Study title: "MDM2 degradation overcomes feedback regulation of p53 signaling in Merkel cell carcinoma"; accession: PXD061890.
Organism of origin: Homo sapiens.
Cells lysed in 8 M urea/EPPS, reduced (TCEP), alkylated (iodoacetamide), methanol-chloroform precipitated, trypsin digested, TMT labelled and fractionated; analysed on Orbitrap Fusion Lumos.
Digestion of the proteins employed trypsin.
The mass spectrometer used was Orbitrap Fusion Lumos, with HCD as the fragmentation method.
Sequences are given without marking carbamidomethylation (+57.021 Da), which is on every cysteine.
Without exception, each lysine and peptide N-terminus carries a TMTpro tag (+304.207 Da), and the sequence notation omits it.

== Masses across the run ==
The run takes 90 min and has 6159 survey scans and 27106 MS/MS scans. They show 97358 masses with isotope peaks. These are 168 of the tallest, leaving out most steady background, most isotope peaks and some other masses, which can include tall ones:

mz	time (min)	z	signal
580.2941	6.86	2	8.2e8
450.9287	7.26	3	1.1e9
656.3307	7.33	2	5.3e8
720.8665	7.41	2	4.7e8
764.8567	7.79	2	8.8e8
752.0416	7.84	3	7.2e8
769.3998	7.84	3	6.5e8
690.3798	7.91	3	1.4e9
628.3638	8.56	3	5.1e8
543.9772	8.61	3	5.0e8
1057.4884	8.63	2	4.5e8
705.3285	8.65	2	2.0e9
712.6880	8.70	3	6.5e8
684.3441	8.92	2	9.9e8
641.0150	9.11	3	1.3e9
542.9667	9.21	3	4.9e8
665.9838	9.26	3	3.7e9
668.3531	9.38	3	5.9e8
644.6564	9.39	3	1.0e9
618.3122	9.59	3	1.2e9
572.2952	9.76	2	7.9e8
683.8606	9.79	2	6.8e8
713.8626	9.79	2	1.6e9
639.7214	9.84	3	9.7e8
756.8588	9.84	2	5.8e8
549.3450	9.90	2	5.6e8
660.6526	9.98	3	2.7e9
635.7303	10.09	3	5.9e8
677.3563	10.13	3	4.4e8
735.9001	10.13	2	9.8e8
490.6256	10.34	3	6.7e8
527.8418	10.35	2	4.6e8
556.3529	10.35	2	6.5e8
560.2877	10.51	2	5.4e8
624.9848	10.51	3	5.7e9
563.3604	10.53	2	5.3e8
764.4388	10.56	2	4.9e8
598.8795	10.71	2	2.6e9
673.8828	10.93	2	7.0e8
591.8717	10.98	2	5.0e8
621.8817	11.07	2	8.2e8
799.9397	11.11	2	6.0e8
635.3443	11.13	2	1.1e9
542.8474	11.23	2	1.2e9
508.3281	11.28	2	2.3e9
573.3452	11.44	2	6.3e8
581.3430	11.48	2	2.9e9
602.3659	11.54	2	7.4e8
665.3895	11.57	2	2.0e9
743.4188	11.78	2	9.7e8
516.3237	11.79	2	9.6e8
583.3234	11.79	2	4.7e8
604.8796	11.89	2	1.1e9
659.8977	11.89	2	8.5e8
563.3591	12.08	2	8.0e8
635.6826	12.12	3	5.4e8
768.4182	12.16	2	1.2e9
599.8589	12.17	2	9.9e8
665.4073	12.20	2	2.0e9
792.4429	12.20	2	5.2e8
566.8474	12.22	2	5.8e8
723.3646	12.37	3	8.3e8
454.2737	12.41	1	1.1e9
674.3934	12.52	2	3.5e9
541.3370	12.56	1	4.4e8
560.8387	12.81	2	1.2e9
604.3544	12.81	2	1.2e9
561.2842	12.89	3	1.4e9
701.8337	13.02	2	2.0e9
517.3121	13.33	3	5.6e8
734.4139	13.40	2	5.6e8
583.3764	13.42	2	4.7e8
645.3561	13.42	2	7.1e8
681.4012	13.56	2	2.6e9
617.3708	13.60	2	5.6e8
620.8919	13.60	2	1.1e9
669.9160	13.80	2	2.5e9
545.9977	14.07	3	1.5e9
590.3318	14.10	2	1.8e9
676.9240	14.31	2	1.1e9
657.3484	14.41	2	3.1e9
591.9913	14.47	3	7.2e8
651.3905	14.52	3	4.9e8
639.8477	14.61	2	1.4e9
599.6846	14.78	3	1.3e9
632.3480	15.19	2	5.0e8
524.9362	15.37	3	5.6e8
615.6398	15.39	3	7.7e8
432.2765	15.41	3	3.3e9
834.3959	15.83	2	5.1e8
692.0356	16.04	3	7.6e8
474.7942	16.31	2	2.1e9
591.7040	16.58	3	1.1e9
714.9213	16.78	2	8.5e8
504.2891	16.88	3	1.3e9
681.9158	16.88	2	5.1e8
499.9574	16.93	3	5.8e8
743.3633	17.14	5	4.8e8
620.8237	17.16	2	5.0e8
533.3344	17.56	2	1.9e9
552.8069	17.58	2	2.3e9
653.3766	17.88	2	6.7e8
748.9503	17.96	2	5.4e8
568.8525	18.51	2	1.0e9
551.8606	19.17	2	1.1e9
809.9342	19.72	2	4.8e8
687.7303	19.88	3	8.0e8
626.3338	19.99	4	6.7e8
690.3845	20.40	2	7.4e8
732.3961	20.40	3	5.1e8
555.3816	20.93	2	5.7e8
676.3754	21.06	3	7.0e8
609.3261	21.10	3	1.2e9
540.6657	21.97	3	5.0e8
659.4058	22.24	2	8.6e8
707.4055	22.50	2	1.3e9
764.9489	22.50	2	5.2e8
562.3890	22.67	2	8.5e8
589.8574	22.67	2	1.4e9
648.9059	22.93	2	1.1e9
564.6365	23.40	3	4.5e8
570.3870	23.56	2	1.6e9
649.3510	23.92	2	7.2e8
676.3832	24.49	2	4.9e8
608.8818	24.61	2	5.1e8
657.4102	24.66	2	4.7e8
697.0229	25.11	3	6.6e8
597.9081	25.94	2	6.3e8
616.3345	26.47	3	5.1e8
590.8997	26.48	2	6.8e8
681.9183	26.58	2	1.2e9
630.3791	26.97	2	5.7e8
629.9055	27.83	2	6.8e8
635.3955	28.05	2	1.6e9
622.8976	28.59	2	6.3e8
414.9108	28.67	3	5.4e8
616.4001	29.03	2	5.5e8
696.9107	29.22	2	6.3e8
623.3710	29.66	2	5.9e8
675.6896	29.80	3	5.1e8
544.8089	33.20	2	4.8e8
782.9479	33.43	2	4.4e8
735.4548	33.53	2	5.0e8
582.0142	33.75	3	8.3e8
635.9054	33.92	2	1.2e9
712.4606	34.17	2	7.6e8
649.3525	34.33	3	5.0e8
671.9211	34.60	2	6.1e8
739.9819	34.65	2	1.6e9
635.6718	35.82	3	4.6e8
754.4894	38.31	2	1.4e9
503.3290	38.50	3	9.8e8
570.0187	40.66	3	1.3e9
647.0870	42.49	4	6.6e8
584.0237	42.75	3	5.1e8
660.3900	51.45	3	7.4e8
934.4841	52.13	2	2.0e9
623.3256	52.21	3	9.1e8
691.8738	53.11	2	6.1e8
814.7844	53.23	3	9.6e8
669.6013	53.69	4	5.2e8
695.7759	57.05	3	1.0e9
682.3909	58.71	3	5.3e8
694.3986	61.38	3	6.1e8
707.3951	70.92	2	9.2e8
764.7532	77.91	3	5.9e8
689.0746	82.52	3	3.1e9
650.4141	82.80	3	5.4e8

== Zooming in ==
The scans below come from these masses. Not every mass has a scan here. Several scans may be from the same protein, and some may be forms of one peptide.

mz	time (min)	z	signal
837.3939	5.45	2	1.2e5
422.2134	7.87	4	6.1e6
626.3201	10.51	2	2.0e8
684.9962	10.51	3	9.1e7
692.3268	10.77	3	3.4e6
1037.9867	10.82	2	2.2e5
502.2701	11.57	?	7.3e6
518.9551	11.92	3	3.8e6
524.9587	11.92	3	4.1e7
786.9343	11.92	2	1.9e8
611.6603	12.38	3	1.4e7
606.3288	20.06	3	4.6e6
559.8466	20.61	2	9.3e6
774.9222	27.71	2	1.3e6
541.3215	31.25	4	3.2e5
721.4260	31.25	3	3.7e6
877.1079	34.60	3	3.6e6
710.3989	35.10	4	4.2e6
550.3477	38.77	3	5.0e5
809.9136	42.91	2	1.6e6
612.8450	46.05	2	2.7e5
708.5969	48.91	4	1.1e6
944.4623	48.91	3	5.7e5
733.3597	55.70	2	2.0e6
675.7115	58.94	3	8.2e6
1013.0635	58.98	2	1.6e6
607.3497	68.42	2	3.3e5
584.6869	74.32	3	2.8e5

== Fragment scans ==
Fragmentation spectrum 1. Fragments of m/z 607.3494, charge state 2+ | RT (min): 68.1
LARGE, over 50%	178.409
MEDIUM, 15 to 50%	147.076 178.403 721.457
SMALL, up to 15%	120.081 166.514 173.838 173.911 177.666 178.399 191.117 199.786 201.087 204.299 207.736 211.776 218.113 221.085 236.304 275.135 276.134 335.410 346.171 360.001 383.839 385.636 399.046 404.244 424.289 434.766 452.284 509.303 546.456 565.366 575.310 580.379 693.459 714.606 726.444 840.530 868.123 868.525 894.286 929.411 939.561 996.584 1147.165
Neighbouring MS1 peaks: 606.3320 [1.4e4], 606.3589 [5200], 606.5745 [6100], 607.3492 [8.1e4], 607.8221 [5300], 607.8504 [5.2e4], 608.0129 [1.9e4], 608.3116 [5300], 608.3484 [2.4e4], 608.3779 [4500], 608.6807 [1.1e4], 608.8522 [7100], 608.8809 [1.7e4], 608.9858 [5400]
Peak labels: y(1) at 147.076; y(2) at 218.113; y(3) at 275.135; y(4) at 346.171; b(1) at 452.284; b(2) at 509.303; b(4) at 721.457; b(5) at 868.525; b(6) at 939.561; b(7) at 996.584; y(2)-NH3 at 201.087; a(1) at 424.289; a(3) at 580.379; a(4) at 693.459; a(5) at 840.530; internal-FAG at 276.134; imm(F) at 120.081
Putative peptide: FGVIFAGAQ, 99%
Source protein: Phosphoserine aminotransferase (PSAT1, Q9Y617)

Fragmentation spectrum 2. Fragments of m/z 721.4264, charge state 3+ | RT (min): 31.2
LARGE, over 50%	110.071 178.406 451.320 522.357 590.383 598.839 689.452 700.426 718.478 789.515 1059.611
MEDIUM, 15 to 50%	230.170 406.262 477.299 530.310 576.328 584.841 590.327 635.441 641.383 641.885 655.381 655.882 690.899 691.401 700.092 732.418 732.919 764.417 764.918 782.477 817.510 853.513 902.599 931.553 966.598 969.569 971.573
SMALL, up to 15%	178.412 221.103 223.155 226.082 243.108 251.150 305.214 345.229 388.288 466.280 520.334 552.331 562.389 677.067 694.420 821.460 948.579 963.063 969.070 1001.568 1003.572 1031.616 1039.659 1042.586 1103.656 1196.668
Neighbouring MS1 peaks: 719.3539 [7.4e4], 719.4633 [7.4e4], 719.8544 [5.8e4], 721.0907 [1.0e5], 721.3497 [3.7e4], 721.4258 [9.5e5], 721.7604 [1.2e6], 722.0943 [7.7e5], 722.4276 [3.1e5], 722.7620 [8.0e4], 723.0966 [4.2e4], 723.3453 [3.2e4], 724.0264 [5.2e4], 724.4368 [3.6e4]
Peak labels: y(1) at 451.320; y(2) at 522.357; y(3) at 635.441; y(4) at 782.477; y(5) at 853.513; y(6) at 966.598; y(7) at 1103.656; y(7)(2+) at 552.331; b(1) at 406.262; b(2) at 477.299; b(3) at 590.383; b(4) at 689.452; b(5) at 817.510; b(6) at 931.553; b(7) at 1059.611; b(8) at 1196.668; b(8)(2+) at 598.839; b(9)(2+) at 655.381; b(10)(2+) at 690.899; b(11)(2+) at 764.417; y(4)-CH4SO at 718.478; y(6)-CH4SO at 902.599; y(7)-CH4SO at 1039.659; y(7)-CH4SO(2+) at 520.334; b(7)-NH3 at 1042.586; b(8)-NH3(2+) at 590.327; a(3) at 562.389; a(5) at 789.515; a(7) at 1031.616; p-CH4SO(3+) at 700.092; internal-HL-CO at 223.155; internal-QN at 243.108; internal-HL at 251.150; imm(H) at 110.071; whole tag at 305.214; b(9)(2+) isotope at 655.882; b(10)(2+) isotope at 691.401; b(11)(2+) isotope at 764.918
Putative peptide: TAIVQNQHLAM(ox)LAK, 99%
Source protein: Ribonuclease 3 (DROSHA, Q9NRR4)

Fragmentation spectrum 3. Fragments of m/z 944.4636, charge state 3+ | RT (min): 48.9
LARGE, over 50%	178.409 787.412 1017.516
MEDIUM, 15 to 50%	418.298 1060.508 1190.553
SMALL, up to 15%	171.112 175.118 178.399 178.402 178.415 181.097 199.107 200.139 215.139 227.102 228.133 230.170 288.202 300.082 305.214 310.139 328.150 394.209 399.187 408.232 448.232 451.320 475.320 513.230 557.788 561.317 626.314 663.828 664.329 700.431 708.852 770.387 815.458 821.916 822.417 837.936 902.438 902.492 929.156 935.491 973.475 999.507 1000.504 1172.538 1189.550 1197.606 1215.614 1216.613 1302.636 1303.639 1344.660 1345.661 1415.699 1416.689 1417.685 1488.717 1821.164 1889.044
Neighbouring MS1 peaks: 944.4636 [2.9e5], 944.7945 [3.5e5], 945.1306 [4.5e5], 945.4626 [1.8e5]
Peak labels: y(1) at 175.118; y(2) at 288.202; y(3) at 448.232; y(4) at 561.317; y(6) at 787.412; y(6)(2+) at 394.209; y(7) at 902.438; y(8) at 973.475; y(9) at 1060.508; y(10) at 1189.550; y(11) at 1302.636; y(12) at 1416.689; b(1) at 418.298; b(2) at 475.320; b(4) at 700.431; b(5) at 815.458; b(6) at 902.492; b(7) at 1017.516; b(9) at 1215.614; b(10) at 1344.660; b(11) at 1415.699; y(6)-NH3 at 770.387; b(7)-H2O at 999.507; b(9)-H2O at 1197.606; internal-PT-CO at 171.112; internal-PT-H2O at 181.097; internal-PT at 199.107; internal-NL-CO at 200.139; internal-PE at 227.102; internal-NL at 228.133; internal-PTE-H2O at 310.139; internal-PTE at 328.150; internal-PTEA at 399.187; internal-PTEAN at 513.230; internal-PTEANL at 626.314; whole tag at 305.214; y(10) isotope at 1190.553; b(9) isotope at 1216.613; b(10) isotope at 1345.661; y(12) isotope at 1417.685
Putative peptide: LGPQDSDPTEANLESADPELCIR, 99%
Source protein: Inverted formin-2 (INF2, Q27J81)

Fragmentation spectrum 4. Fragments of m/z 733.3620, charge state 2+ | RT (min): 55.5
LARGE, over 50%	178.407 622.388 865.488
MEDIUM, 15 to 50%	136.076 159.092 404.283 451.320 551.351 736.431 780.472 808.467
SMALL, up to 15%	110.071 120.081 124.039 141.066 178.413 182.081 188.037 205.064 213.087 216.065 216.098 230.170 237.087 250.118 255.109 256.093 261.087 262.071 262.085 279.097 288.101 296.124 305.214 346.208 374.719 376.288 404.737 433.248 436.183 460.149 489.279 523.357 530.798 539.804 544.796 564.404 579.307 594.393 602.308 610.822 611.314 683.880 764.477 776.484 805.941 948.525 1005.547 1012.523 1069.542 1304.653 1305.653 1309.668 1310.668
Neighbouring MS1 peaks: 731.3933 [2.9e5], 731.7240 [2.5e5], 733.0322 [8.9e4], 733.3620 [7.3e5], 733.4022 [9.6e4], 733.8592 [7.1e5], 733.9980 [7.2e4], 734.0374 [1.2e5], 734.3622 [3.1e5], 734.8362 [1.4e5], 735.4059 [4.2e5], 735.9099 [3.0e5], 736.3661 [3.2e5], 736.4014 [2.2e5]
Peak labels: y(1) at 182.081; y(2) at 296.124; b(1) at 404.283; b(2) at 551.351; b(3) at 622.388; b(4) at 808.467; b(5) at 865.488; b(6) at 1012.523; b(7) at 1069.542; y(2)-NH3 at 279.097; y(4)-H2O at 436.183; b(6)-CH4SO at 948.525; b(7)-CH4SO at 1005.547; a(1) at 376.288; a(2) at 523.357; a(3) at 594.393; a(4) at 780.472; internal-GM(ox) at 205.064; internal-TN at 216.098; internal-GM(ox)G at 262.085; imm(F) at 120.081; imm(Y) at 136.076; imm(W) at 159.092; whole tag at 305.214
Putative peptide: VFAWGM(ox)GTNY, 99%
Source protein: Regulator of chromosome condensation (RCC1, P18754)

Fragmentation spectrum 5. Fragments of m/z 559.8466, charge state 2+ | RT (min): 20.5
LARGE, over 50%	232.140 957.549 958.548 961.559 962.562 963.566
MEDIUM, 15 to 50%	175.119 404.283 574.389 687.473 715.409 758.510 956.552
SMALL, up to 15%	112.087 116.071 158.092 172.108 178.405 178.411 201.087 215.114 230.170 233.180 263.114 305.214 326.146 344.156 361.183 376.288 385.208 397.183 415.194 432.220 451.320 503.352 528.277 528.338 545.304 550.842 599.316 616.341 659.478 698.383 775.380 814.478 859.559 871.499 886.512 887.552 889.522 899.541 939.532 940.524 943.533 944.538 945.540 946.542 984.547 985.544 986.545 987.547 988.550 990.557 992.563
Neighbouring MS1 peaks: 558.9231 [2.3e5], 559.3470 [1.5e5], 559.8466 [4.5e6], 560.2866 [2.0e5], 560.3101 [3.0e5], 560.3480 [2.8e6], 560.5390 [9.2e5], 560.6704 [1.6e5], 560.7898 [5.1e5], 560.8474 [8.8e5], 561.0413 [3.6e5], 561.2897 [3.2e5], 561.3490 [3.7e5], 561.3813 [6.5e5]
Peak labels: y(1) at 175.119; y(2) at 232.140; y(3) at 361.183; y(4) at 432.220; y(5) at 545.304; y(6) at 616.341; y(7) at 715.409; b(1) at 404.283; b(2) at 503.352; b(3) at 574.389; b(4) at 687.473; b(5) at 758.510; b(6) at 887.552; y(1)-NH3 at 158.092; y(2)-NH3 at 215.114; y(3)-NH3 at 344.156; y(4)-NH3 at 415.194; y(5)-NH3 at 528.277; y(6)-NH3 at 599.316; y(7)-NH3 at 698.383; a(1) at 376.288; a(4) at 659.478; a(6) at 859.559; p-H2O(2+) at 550.842; internal-ALAE at 385.208; imm(R-NH3) at 112.087; whole tag at 305.214
Putative peptide: VVALAEGR, 99%
Source protein: ADP-ribosylation factor GTPase-activating protein 1 (ARFGAP1, Q8N6T3)

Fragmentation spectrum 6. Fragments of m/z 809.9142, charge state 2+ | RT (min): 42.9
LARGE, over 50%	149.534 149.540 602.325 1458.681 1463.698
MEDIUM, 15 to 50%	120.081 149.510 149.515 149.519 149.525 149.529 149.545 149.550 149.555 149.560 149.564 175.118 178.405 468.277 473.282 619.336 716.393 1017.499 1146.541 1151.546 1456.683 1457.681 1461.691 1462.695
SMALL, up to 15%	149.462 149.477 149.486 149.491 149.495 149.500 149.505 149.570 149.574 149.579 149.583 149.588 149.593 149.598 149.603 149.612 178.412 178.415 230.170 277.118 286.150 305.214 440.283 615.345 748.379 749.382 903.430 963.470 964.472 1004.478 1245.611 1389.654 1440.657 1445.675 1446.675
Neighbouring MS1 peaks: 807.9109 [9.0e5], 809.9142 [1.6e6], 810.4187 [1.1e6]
Peak labels: y(1) at 175.118; y(4) at 473.282; y(5) at 602.325; y(7) at 903.430; y(8) at 1004.478; y(9) at 1151.546; b(1) at 468.277; b(2) at 615.345; b(3) at 716.393; b(5) at 1017.499; b(6) at 1146.541; b(7) at 1245.611; y(2)-NH3 at 286.150; a(1) at 440.283; imm(F) at 120.081; whole tag at 305.214
Putative peptide: YFTWDEVAQR, 99%
Source protein: Acyl-CoA (8-3)-desaturase (FADS1, O60427)

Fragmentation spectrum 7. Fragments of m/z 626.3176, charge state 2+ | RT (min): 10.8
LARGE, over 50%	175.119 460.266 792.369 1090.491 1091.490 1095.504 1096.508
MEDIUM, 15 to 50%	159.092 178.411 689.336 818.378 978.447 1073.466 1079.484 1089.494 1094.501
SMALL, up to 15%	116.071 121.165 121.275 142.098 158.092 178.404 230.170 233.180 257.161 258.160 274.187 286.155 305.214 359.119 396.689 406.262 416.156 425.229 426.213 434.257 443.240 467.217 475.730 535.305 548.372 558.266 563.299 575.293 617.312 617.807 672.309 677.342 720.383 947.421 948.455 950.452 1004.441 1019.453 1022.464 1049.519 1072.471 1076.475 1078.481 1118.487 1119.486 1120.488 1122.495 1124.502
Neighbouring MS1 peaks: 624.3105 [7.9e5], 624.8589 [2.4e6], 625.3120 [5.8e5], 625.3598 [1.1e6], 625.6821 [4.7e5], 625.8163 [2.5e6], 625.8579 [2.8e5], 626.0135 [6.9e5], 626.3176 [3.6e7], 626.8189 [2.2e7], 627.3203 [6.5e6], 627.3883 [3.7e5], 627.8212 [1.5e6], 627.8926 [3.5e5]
Peak labels: y(1) at 175.119; y(2) at 274.187; y(3) at 460.266; y(4) at 575.293; y(5) at 689.336; y(6) at 818.378; b(1) at 434.257; b(2) at 563.299; b(3) at 677.342; b(4) at 792.369; b(5) at 978.447; y(1)-NH3 at 158.092; y(2)-NH3 at 257.161; y(3)-NH3 at 443.240; y(4)-NH3 at 558.266; y(5)-NH3 at 672.309; a(1) at 406.262; a(2) at 535.305; a(5) at 950.452; p-H2O(2+) at 617.312; p-NH3(2+) at 617.807; internal-WV-CO at 258.160; internal-WV at 286.155; internal-END at 359.119; internal-NDW at 416.156; imm(W) at 159.092; whole tag at 305.214
Putative peptide: EENDWVR, 99%
Source protein: Protein canopy homolog 3 (CNPY3, Q9BT09)

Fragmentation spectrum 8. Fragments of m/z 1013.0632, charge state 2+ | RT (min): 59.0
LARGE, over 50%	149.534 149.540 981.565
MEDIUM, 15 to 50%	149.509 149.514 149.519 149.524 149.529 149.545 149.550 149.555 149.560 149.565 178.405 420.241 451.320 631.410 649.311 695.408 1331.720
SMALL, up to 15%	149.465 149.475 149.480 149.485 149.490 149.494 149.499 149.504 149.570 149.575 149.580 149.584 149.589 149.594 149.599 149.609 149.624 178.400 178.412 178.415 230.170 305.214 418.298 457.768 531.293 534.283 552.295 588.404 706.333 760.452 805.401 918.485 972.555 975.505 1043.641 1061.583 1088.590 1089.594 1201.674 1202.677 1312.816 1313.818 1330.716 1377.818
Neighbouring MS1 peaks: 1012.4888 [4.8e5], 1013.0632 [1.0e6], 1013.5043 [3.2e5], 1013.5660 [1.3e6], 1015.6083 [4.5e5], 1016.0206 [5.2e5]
Peak labels: y(1) at 451.320; y(3) at 695.408; b(1) at 420.241; b(2) at 534.283; b(3) at 649.311; b(4) at 706.333; b(5) at 805.401; b(6) at 918.485; b(7) at 975.505; b(8) at 1088.590; b(9) at 1201.674; b(10) at 1330.716; y(3)-CH4SO at 631.410; y(4)-CH4SO at 760.452; y(7)-CH4SO at 1043.641; y(10)-CH4SO at 1312.816; whole tag at 305.214; b(8) isotope at 1089.594
Putative peptide: DNN(deam)GVIGLLEPM(ox)K, 95%
Source protein: Regulator of chromosome condensation (RCC1, P18754)

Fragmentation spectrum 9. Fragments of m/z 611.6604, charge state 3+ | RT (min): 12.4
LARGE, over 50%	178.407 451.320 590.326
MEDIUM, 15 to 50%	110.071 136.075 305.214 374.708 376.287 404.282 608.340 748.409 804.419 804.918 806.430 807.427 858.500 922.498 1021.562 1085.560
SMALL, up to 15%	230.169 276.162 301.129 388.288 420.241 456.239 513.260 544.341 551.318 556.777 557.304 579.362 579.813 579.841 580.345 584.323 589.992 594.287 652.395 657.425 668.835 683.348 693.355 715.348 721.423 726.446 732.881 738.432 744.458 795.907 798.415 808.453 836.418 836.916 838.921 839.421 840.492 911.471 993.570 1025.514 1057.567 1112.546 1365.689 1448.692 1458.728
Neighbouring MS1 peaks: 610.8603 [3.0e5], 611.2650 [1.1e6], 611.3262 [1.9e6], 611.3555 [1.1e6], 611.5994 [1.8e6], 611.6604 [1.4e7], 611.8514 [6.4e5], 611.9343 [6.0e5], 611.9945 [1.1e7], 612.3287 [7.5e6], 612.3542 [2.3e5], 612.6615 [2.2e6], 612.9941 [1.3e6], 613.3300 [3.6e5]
Peak labels: y(1) at 451.320; y(3) at 748.409; y(3)(2+) at 374.708; y(4) at 911.471; y(4)(2+) at 456.239; y(5) at 1025.514; y(5)(2+) at 513.260; y(6) at 1112.546; y(6)(2+) at 556.777; y(9)(2+) at 715.348; b(1) at 404.282; b(2) at 551.318; b(3) at 608.340; b(4) at 721.423; b(5) at 808.453; b(6) at 922.498; b(7) at 1085.560; y(9)-CH4SO at 1365.689; y(9)-CH4SO(2+) at 683.348; b(3)-CH4SO at 544.341; b(3)-H2O at 590.326; b(4)-CH4SO at 657.425; b(5)-CH4SO at 744.458; b(6)-CH4SO at 858.500; b(7)-CH4SO at 1021.562; a(1) at 376.287; a(3) at 580.345; a(7) at 1057.567; internal-YH at 301.129; imm(H) at 110.071; imm(Y) at 136.075; whole tag at 305.214
Putative peptide: VM(ox)GLSNYHCK, 99%
Source protein: Deubiquitinating protein VCPIP1 (VCPIP1, Q96JH7)

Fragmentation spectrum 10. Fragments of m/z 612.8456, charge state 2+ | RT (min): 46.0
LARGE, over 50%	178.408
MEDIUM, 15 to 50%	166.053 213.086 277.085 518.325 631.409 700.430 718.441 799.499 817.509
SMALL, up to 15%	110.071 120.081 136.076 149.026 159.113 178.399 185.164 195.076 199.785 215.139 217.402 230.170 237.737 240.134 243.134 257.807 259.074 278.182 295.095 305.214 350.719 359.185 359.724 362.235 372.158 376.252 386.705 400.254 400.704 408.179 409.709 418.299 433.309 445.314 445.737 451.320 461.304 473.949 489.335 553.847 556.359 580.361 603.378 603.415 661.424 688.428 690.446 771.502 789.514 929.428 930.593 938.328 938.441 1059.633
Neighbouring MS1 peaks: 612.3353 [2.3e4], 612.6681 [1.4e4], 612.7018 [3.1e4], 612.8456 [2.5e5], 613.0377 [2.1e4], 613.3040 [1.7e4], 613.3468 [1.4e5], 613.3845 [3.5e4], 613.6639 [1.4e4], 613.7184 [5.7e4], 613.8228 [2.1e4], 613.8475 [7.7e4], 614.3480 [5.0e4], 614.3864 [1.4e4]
Peak labels: y(1) at 166.053; y(2) at 295.095; y(3) at 408.179; b(1) at 362.235; b(2) at 461.304; b(3) at 518.325; b(4) at 631.409; b(5) at 718.441; b(6) at 817.509; b(7) at 930.593; b(8) at 1059.633; y(2)-H2O at 277.085; b(5)-H2O at 700.430; b(6)-H2O at 799.499; a(2) at 433.309; a(4) at 603.415; a(5) at 690.446; a(6) at 789.514; internal-LE-CO at 215.139; internal-LE at 243.134; whole tag at 305.214
Putative peptide: GVGISVLEM(ox), 99%
Source protein: Phosphoserine aminotransferase (PSAT1, Q9Y617)

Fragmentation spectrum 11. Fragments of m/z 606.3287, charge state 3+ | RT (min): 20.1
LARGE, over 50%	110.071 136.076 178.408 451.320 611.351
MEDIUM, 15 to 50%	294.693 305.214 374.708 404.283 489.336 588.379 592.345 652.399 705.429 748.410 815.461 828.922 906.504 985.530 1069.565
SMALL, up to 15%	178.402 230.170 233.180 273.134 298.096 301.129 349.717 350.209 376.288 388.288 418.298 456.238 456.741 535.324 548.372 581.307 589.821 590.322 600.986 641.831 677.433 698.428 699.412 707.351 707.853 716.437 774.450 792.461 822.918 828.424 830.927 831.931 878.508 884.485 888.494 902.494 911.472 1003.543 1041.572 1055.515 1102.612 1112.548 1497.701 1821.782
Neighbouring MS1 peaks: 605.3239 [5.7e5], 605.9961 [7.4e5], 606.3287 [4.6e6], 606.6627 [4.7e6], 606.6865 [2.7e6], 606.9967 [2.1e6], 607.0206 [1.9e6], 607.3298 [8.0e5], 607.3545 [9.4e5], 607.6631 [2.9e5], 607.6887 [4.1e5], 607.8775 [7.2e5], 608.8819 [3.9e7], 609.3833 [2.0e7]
Against scan 9, this peptide measures about 16.00 Da lighter. Shared peaks include that scan's b(1), y(1), y(3), y(3)(2+), y(4), y(4)(2+) and y(6). Moved by the same mass: scan 9's b(2) to 535.324, b(3) to 592.345, b(4) to 705.429, b(5) to 792.461, b(6) to 906.504.
Peak labels: y(1) at 451.320; y(2) at 611.351; y(3) at 748.410; y(3)(2+) at 374.708; y(4) at 911.472; y(4)(2+) at 456.238; y(6) at 1112.548; y(8)(2+) at 641.831; y(9)(2+) at 707.351; b(1) at 404.283; b(2) at 535.324; b(3) at 592.345; b(4) at 705.429; b(5) at 792.461; b(6) at 906.504; b(7) at 1069.565; b(5)-H2O at 774.450; b(6)-H2O at 888.494; a(1) at 376.288; a(4) at 677.433; a(6) at 878.508; a(7) at 1041.572; internal-YH-CO at 273.134; internal-HC at 298.096; internal-YH at 301.129; imm(H) at 110.071; imm(Y) at 136.076; whole tag at 305.214; y(4)(2+) isotope at 456.741; y(9)(2+) isotope at 707.853
Putative peptide: VMGLSNYHCK, 99%
Source protein: Deubiquitinating protein VCPIP1 (VCPIP1, Q96JH7)

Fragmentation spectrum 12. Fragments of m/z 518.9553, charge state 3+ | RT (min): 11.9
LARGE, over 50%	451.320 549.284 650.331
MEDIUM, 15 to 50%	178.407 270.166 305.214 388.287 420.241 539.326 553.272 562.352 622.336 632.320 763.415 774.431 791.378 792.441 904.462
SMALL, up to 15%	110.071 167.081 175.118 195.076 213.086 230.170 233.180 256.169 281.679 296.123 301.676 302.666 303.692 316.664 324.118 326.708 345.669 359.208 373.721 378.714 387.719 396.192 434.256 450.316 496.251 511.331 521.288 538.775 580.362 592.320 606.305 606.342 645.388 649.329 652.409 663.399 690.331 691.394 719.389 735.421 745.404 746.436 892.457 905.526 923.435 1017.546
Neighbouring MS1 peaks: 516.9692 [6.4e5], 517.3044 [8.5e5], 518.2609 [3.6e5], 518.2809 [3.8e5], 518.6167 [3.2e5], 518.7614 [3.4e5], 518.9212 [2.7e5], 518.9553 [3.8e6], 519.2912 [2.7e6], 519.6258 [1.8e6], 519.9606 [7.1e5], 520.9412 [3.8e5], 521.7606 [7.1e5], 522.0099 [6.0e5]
Peak labels: y(1) at 451.320; y(2) at 580.362; y(3) at 663.399; y(4) at 792.441; y(5) at 905.526; b(1) at 420.241; b(2) at 549.284; b(3) at 650.331; b(4) at 763.415; b(5) at 892.457; y(2)-H2O at 562.352; y(2)-H2O(2+) at 281.679; y(3)-H2O at 645.388; y(4)-H2O at 774.431; y(4)-H2O(2+) at 387.719; b(3)-H2O at 632.320; b(4)-H2O at 745.404; a(2) at 521.288; a(3) at 622.336; a(4) at 735.421; internal-ET(-h2o)-H2O at 195.076; internal-ET(-h2o) at 213.086; whole tag at 305.214
Putative peptide: DETLET(-h2o)EK, 85%; alternatively DETLETE(-h2o)K, 5%
Too few site-determining ions to place the modification firmly.
Source protein: Alpha-centractin (ACTR1A, P61163)

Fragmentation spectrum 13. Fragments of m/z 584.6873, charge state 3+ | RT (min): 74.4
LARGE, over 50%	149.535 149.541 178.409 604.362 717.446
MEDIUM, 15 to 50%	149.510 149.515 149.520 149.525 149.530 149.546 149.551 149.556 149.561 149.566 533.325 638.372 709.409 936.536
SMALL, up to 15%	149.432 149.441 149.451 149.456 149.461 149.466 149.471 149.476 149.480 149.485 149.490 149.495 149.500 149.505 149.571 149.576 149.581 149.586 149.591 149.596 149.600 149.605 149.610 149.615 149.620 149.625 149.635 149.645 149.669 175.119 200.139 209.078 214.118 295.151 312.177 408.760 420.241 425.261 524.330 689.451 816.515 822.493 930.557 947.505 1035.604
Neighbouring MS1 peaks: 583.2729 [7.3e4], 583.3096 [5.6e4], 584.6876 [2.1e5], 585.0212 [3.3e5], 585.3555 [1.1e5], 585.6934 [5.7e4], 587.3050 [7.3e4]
Peak labels: y(1) at 175.119; y(2) at 312.177; y(3) at 425.261; y(4) at 524.330; y(5) at 638.372; y(6) at 709.409; y(7) at 822.493; y(8) at 936.536; y(9) at 1035.604; b(1) at 420.241; b(2) at 533.325; b(3) at 604.362; b(4) at 717.446; b(5) at 816.515; b(6) at 930.557; y(2)-NH3 at 295.151; a(4) at 689.451
Putative peptide: DIALVNLANVLHR, 99%
Source protein: Tetratricopeptide repeat protein 17 (TTC17, Q96AE7)

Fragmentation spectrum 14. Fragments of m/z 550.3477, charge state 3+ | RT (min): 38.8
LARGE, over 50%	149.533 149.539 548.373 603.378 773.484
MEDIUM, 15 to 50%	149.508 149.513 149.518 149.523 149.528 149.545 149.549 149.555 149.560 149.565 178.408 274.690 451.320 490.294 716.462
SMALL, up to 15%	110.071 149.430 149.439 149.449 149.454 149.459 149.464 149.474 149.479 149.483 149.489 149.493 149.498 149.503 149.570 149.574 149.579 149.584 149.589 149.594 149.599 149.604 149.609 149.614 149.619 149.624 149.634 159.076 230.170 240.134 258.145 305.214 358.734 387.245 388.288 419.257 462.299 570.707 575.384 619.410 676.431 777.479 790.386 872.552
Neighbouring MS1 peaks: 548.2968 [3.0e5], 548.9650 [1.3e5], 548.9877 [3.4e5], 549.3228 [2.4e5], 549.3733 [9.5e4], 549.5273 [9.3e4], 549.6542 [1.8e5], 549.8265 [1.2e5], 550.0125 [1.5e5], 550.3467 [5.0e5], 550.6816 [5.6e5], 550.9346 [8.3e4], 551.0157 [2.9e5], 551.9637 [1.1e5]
Peak labels: y(1) at 451.320; y(2) at 548.373; y(2)(2+) at 274.690; y(3) at 619.410; y(4) at 676.431; y(5) at 777.479; b(1) at 419.257; b(2) at 490.294; b(3) at 603.378; b(4) at 716.462; b(5) at 773.484; b(6) at 872.552; a(2) at 462.299; a(3) at 575.384; internal-GVT-H2O at 240.134; internal-GVT at 258.145; whole tag at 305.214
Putative peptide: NALLGVTGAPK, 99%
Source protein: Deubiquitinating protein VCPIP1 (VCPIP1, Q96JH7)

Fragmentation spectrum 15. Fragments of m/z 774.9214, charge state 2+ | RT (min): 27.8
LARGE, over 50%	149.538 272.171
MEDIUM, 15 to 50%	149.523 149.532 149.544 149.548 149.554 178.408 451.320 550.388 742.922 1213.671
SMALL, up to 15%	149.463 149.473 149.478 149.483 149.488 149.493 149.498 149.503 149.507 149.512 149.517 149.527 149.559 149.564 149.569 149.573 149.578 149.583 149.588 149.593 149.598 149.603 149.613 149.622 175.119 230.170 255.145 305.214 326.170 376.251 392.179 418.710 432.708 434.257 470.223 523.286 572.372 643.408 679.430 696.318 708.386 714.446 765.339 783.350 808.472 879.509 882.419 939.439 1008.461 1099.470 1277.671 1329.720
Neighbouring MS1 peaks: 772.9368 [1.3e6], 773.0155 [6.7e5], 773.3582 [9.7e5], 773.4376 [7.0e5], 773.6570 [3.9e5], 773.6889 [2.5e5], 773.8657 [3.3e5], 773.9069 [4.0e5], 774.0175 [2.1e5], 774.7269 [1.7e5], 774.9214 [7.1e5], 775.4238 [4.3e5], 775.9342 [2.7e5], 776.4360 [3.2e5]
Peak labels: none
Putative peptide: unknown

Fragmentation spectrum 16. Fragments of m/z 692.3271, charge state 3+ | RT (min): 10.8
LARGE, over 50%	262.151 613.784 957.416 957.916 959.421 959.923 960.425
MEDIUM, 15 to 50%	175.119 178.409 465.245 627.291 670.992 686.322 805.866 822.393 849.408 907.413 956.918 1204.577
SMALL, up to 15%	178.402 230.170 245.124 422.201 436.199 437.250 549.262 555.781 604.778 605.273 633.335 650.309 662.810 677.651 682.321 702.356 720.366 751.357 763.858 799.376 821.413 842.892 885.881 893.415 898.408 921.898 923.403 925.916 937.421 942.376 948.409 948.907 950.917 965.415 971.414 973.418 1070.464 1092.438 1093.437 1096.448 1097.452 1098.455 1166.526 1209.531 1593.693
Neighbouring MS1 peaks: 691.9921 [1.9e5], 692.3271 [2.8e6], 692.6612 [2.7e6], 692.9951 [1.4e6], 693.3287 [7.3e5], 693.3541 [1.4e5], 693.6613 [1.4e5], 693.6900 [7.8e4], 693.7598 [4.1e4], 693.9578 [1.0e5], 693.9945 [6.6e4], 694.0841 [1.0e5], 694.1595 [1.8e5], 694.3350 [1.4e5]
Peak labels: y(1) at 175.119; y(2) at 262.151; y(5) at 549.262; y(6) at 650.309; y(7) at 751.357; y(8) at 822.393; y(9) at 937.421; y(12) at 1204.577; y(16)(2+) at 805.866; b(1) at 465.245; b(3) at 633.335; b(4) at 720.366; y(2)-NH3 at 245.124; y(16)-NH3 at 1593.693; b(4)-H2O at 702.356; a(1) at 437.250; p-H2O(3+) at 686.322
Putative peptide: CPASEPGLDATTASESR with a sodium ion in place of a proton (+21.982 Da); the site is not settled, 90%
Source protein: Inverted formin-2 (INF2, Q27J81)

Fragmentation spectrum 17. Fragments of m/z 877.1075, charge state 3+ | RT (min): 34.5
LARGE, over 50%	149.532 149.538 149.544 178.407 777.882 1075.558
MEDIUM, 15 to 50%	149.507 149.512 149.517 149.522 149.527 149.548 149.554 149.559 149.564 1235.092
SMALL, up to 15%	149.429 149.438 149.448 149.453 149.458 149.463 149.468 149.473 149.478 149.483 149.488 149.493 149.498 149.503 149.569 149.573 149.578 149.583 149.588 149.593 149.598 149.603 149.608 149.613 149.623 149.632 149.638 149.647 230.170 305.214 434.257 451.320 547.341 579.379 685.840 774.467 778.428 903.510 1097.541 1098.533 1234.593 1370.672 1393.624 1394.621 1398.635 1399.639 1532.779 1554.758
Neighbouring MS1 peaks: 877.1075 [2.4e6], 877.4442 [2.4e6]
Peak labels: y(1) at 451.320; y(2) at 579.379; y(9) at 1370.672; y(9)(2+) at 685.840; y(11) at 1554.758; y(11)(2+) at 777.882; y(18)(2+) at 1098.533; b(1) at 434.257; b(2) at 547.341; b(5) at 774.467; b(6) at 903.510; b(8) at 1075.558; whole tag at 305.214
Putative peptide: ELGGLEGDPSPEEDEGIQK, carrying a sodium ion in place of a proton (+21.982 Da) at an undetermined site, 40%; alternatively something unlisted, 60%
Source protein: Protein canopy homolog 3 (CNPY3, Q9BT09), if the peptide is right

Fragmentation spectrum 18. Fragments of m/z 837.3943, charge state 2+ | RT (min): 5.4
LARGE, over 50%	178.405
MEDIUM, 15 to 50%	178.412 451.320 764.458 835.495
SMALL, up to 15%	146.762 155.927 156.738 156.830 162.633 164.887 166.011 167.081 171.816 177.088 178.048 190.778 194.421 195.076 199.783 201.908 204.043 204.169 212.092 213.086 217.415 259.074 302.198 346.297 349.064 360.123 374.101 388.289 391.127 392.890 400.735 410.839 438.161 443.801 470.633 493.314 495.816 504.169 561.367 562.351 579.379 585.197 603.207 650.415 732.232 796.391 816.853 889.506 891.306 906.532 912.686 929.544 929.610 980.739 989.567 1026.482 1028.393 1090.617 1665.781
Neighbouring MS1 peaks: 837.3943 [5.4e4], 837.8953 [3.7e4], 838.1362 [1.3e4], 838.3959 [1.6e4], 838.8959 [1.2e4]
Peak labels: none
Putative peptide: unassigned

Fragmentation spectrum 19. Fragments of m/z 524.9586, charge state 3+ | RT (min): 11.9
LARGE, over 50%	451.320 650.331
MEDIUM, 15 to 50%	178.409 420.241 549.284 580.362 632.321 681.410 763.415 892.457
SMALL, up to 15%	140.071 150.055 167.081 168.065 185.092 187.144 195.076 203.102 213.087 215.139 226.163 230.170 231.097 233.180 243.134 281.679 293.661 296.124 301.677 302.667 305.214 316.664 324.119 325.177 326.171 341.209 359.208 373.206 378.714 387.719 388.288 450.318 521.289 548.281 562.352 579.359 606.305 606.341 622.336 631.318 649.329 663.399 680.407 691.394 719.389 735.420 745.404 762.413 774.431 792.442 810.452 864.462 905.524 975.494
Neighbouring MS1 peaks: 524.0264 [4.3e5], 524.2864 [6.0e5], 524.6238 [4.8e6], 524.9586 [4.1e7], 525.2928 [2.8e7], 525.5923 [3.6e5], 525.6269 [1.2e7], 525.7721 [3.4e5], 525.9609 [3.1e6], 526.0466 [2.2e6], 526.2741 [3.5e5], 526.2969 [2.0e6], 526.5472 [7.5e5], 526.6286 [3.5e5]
Compared with scan 12, the neutral mass is about 18.01 Da heavier. Shared peaks include that scan's b(1), b(2), b(3), b(4), b(5), y(1) and y(2). Shifted by that mass: scan 12's y(3) to 681.410, y(4) to 810.452.
Peak labels: y(1) at 451.320; y(1)(2+) at 226.163; y(2) at 580.362; y(3) at 681.410; y(3)(2+) at 341.209; y(4) at 810.452; b(1) at 420.241; b(2) at 549.284; b(3) at 650.331; b(4) at 763.415; b(5) at 892.457; y(2)-H2O at 562.352; y(2)-H2O(2+) at 281.679; y(3)-H2O at 663.399; y(4)-H2O at 792.442; y(5)-H2O at 905.524; b(3)-H2O at 632.321; b(4)-H2O at 745.404; b(6)-H2O at 975.494; a(2) at 521.289; a(3) at 622.336; a(4) at 735.420; a(5) at 864.462; internal-TL-CO at 187.144; internal-ET-CO at 203.102; internal-ET-H2O at 213.087; internal-TL at 215.139; internal-ET at 231.097; internal-LE at 243.134; whole tag at 305.214
Putative peptide: DETLETEK, 99%
Source protein: Alpha-centractin (ACTR1A, P61163)

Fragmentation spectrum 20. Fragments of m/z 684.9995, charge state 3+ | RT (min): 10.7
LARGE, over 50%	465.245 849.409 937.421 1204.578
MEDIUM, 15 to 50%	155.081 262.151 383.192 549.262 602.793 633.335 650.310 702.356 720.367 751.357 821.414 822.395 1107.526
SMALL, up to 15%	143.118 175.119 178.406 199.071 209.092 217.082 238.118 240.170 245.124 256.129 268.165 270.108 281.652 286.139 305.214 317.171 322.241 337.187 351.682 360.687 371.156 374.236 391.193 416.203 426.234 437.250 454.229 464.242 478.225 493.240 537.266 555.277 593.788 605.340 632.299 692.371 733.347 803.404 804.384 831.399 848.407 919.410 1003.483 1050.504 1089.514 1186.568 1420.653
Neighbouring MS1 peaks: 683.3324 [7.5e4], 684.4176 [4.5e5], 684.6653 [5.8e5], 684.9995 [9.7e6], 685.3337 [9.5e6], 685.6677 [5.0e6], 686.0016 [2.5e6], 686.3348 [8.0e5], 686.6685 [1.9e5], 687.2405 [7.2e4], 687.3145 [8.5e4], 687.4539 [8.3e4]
Against scan 16, this peptide measures about 21.98 Da lighter. Recurring here: scan 16's y(1), y(2), y(5), y(6), y(7), y(8), y(9) and y(12).
Peak labels: y(1) at 175.119; y(2) at 262.151; y(3) at 391.193; y(4) at 478.225; y(5) at 549.262; y(6) at 650.310; y(7) at 751.357; y(8) at 822.395; y(9) at 937.421; y(10) at 1050.504; y(11) at 1107.526; y(12) at 1204.578; y(12)(2+) at 602.793; y(14) at 1420.653; b(1) at 465.245; b(3) at 633.335; b(4) at 720.367; b(5) at 849.409; b(7) at 1003.483; y(2)-NH3 at 245.124; y(6)-H2O at 632.299; y(7)-H2O at 733.347; y(8)-H2O at 804.384; y(9)-H2O at 919.410; y(11)-H2O at 1089.514; y(12)-H2O at 1186.568; y(12)-H2O(2+) at 593.788; b(4)-H2O at 702.356; b(5)-H2O at 831.399; a(1) at 437.250; a(3) at 605.340; a(4) at 692.371; a(5) at 821.414; internal-PG at 155.081; internal-SE-H2O at 199.071; internal-SE at 217.082; internal-PAS-H2O at 238.118; internal-PAS at 256.129; internal-PGL at 268.165; internal-GLD at 286.139; internal-SEPG at 371.156; internal-PGLD at 383.192; internal-PGLDA at 454.229; internal-PGLDAT at 555.277; whole tag at 305.214
Putative peptide: CPASEPGLDATTASESR, 99%
Source protein: Inverted formin-2 (INF2, Q27J81)

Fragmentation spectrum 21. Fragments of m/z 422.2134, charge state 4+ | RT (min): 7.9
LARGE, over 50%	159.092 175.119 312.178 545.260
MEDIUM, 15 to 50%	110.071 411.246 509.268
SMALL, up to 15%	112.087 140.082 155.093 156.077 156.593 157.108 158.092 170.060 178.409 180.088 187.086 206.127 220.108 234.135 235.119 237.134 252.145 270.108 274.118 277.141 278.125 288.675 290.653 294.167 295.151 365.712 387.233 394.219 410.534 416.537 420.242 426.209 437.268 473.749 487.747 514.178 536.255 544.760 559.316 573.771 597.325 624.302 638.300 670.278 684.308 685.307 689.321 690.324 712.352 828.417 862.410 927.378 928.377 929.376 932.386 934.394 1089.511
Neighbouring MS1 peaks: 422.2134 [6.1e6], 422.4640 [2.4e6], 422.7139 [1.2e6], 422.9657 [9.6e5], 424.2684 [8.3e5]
Peak labels: y(1) at 175.119; y(2) at 312.178; y(2)(2+) at 156.593; y(3) at 411.246; y(3)(2+) at 206.127; y(4) at 597.325; y(5) at 712.352; b(1) at 420.242; b(2)(2+) at 288.675; b(4)(2+) at 365.712; b(6)(2+) at 487.747; b(7) at 1089.511; b(7)(2+) at 545.260; b(8)(2+) at 638.300; y(1)-H2O at 157.108; y(1)-NH3 at 158.092; y(2)-H2O at 294.167; y(2)-NH3 at 295.151; y(3)-NH3 at 394.219; y(4)-NH3(2+) at 290.653; b(2)-NH3 at 559.316; b(5)-NH3 at 828.417; b(7)-H2O(2+) at 536.255; internal-VH at 237.134; internal-PGD at 270.108; internal-RPGD at 426.209; internal-PGDED at 514.178; imm(H) at 110.071; imm(R-NH3) at 112.087; imm(W) at 159.092
Putative peptide: DRPGDEDWVHR, 99%
Source protein: Coiled-coil domain-containing protein 22 (CCDC22, O60826)

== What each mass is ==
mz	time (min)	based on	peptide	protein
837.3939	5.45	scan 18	unknown	-
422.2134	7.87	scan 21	DRPGDEDWVHR	CCDC22
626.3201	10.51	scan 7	EENDWVR	CNPY3
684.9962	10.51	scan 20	CPASEPGLDATTASESR	INF2
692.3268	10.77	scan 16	CPASEPGLDATTASESR + a sodium ion in place of a proton (+21.982 Da) (site open)	INF2
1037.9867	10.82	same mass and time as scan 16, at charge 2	CPASEPGLDATTASESR, carrying a sodium ion in place of a proton (+21.982 Da) at an undetermined site	INF2
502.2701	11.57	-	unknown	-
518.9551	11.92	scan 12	DETLET(-h2o)EK (site uncertain)	ACTR1A
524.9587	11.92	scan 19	DETLETEK	ACTR1A
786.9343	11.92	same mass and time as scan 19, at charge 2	DETLETEK	ACTR1A
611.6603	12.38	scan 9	VM(ox)GLSNYHCK	VCPIP1
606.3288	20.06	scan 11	VMGLSNYHCK	VCPIP1
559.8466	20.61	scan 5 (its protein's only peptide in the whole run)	VVALAEGR	ARFGAP1 (rests on one peptide)
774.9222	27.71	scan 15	unknown	-
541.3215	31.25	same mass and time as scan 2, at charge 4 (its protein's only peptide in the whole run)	TAIVQNQHLAM(ox)LAK	DROSHA (rests on one peptide)
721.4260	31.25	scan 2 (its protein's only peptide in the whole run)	TAIVQNQHLAM(ox)LAK	DROSHA (rests on one peptide)
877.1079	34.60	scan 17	ELGGLEGDPSPEEDEGIQK, carrying a sodium ion in place of a proton (+21.982 Da) at an undetermined site (only a guess)	CNPY3, if the peptide is right
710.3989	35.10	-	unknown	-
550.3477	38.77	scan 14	NALLGVTGAPK	VCPIP1
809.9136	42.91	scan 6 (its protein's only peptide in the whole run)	YFTWDEVAQR	FADS1 (rests on one peptide)
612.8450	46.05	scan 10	GVGISVLEM(ox)	PSAT1
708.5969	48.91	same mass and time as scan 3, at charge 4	LGPQDSDPTEANLESADPELCIR	INF2
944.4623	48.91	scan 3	LGPQDSDPTEANLESADPELCIR	INF2
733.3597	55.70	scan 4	VFAWGM(ox)GTNY	RCC1
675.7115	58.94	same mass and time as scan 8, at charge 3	DNN(deam)GVIGLLEPM(ox)K	RCC1
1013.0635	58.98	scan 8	DNN(deam)GVIGLLEPM(ox)K	RCC1
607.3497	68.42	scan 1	FGVIFAGAQ	PSAT1
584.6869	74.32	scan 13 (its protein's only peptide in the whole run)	DIALVNLANVLHR	TTC17 (rests on one peptide)

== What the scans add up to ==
- Scans 1 and 10: 2 peptides of Phosphoserine aminotransferase (PSAT1, Q9Y617). These scans cover residues 34-42 and 191-199 of its 370 residues.
- Scans 3, 16 and 20: 2 peptides of Inverted formin-2 (INF2, Q27J81). These scans cover residues 18-40 and 1029-1045 of its 1249 residues.
- Scans 4 and 8: 2 peptides of Regulator of chromosome condensation (RCC1, P18754). These scans cover residues 148-160 and 366-375 of its 421 residues.
- Scans 9, 11 and 14: 2 peptides of Deubiquitinating protein VCPIP1 (VCPIP1, Q96JH7). These scans cover residues 101-111 and 119-128 of its 1222 residues.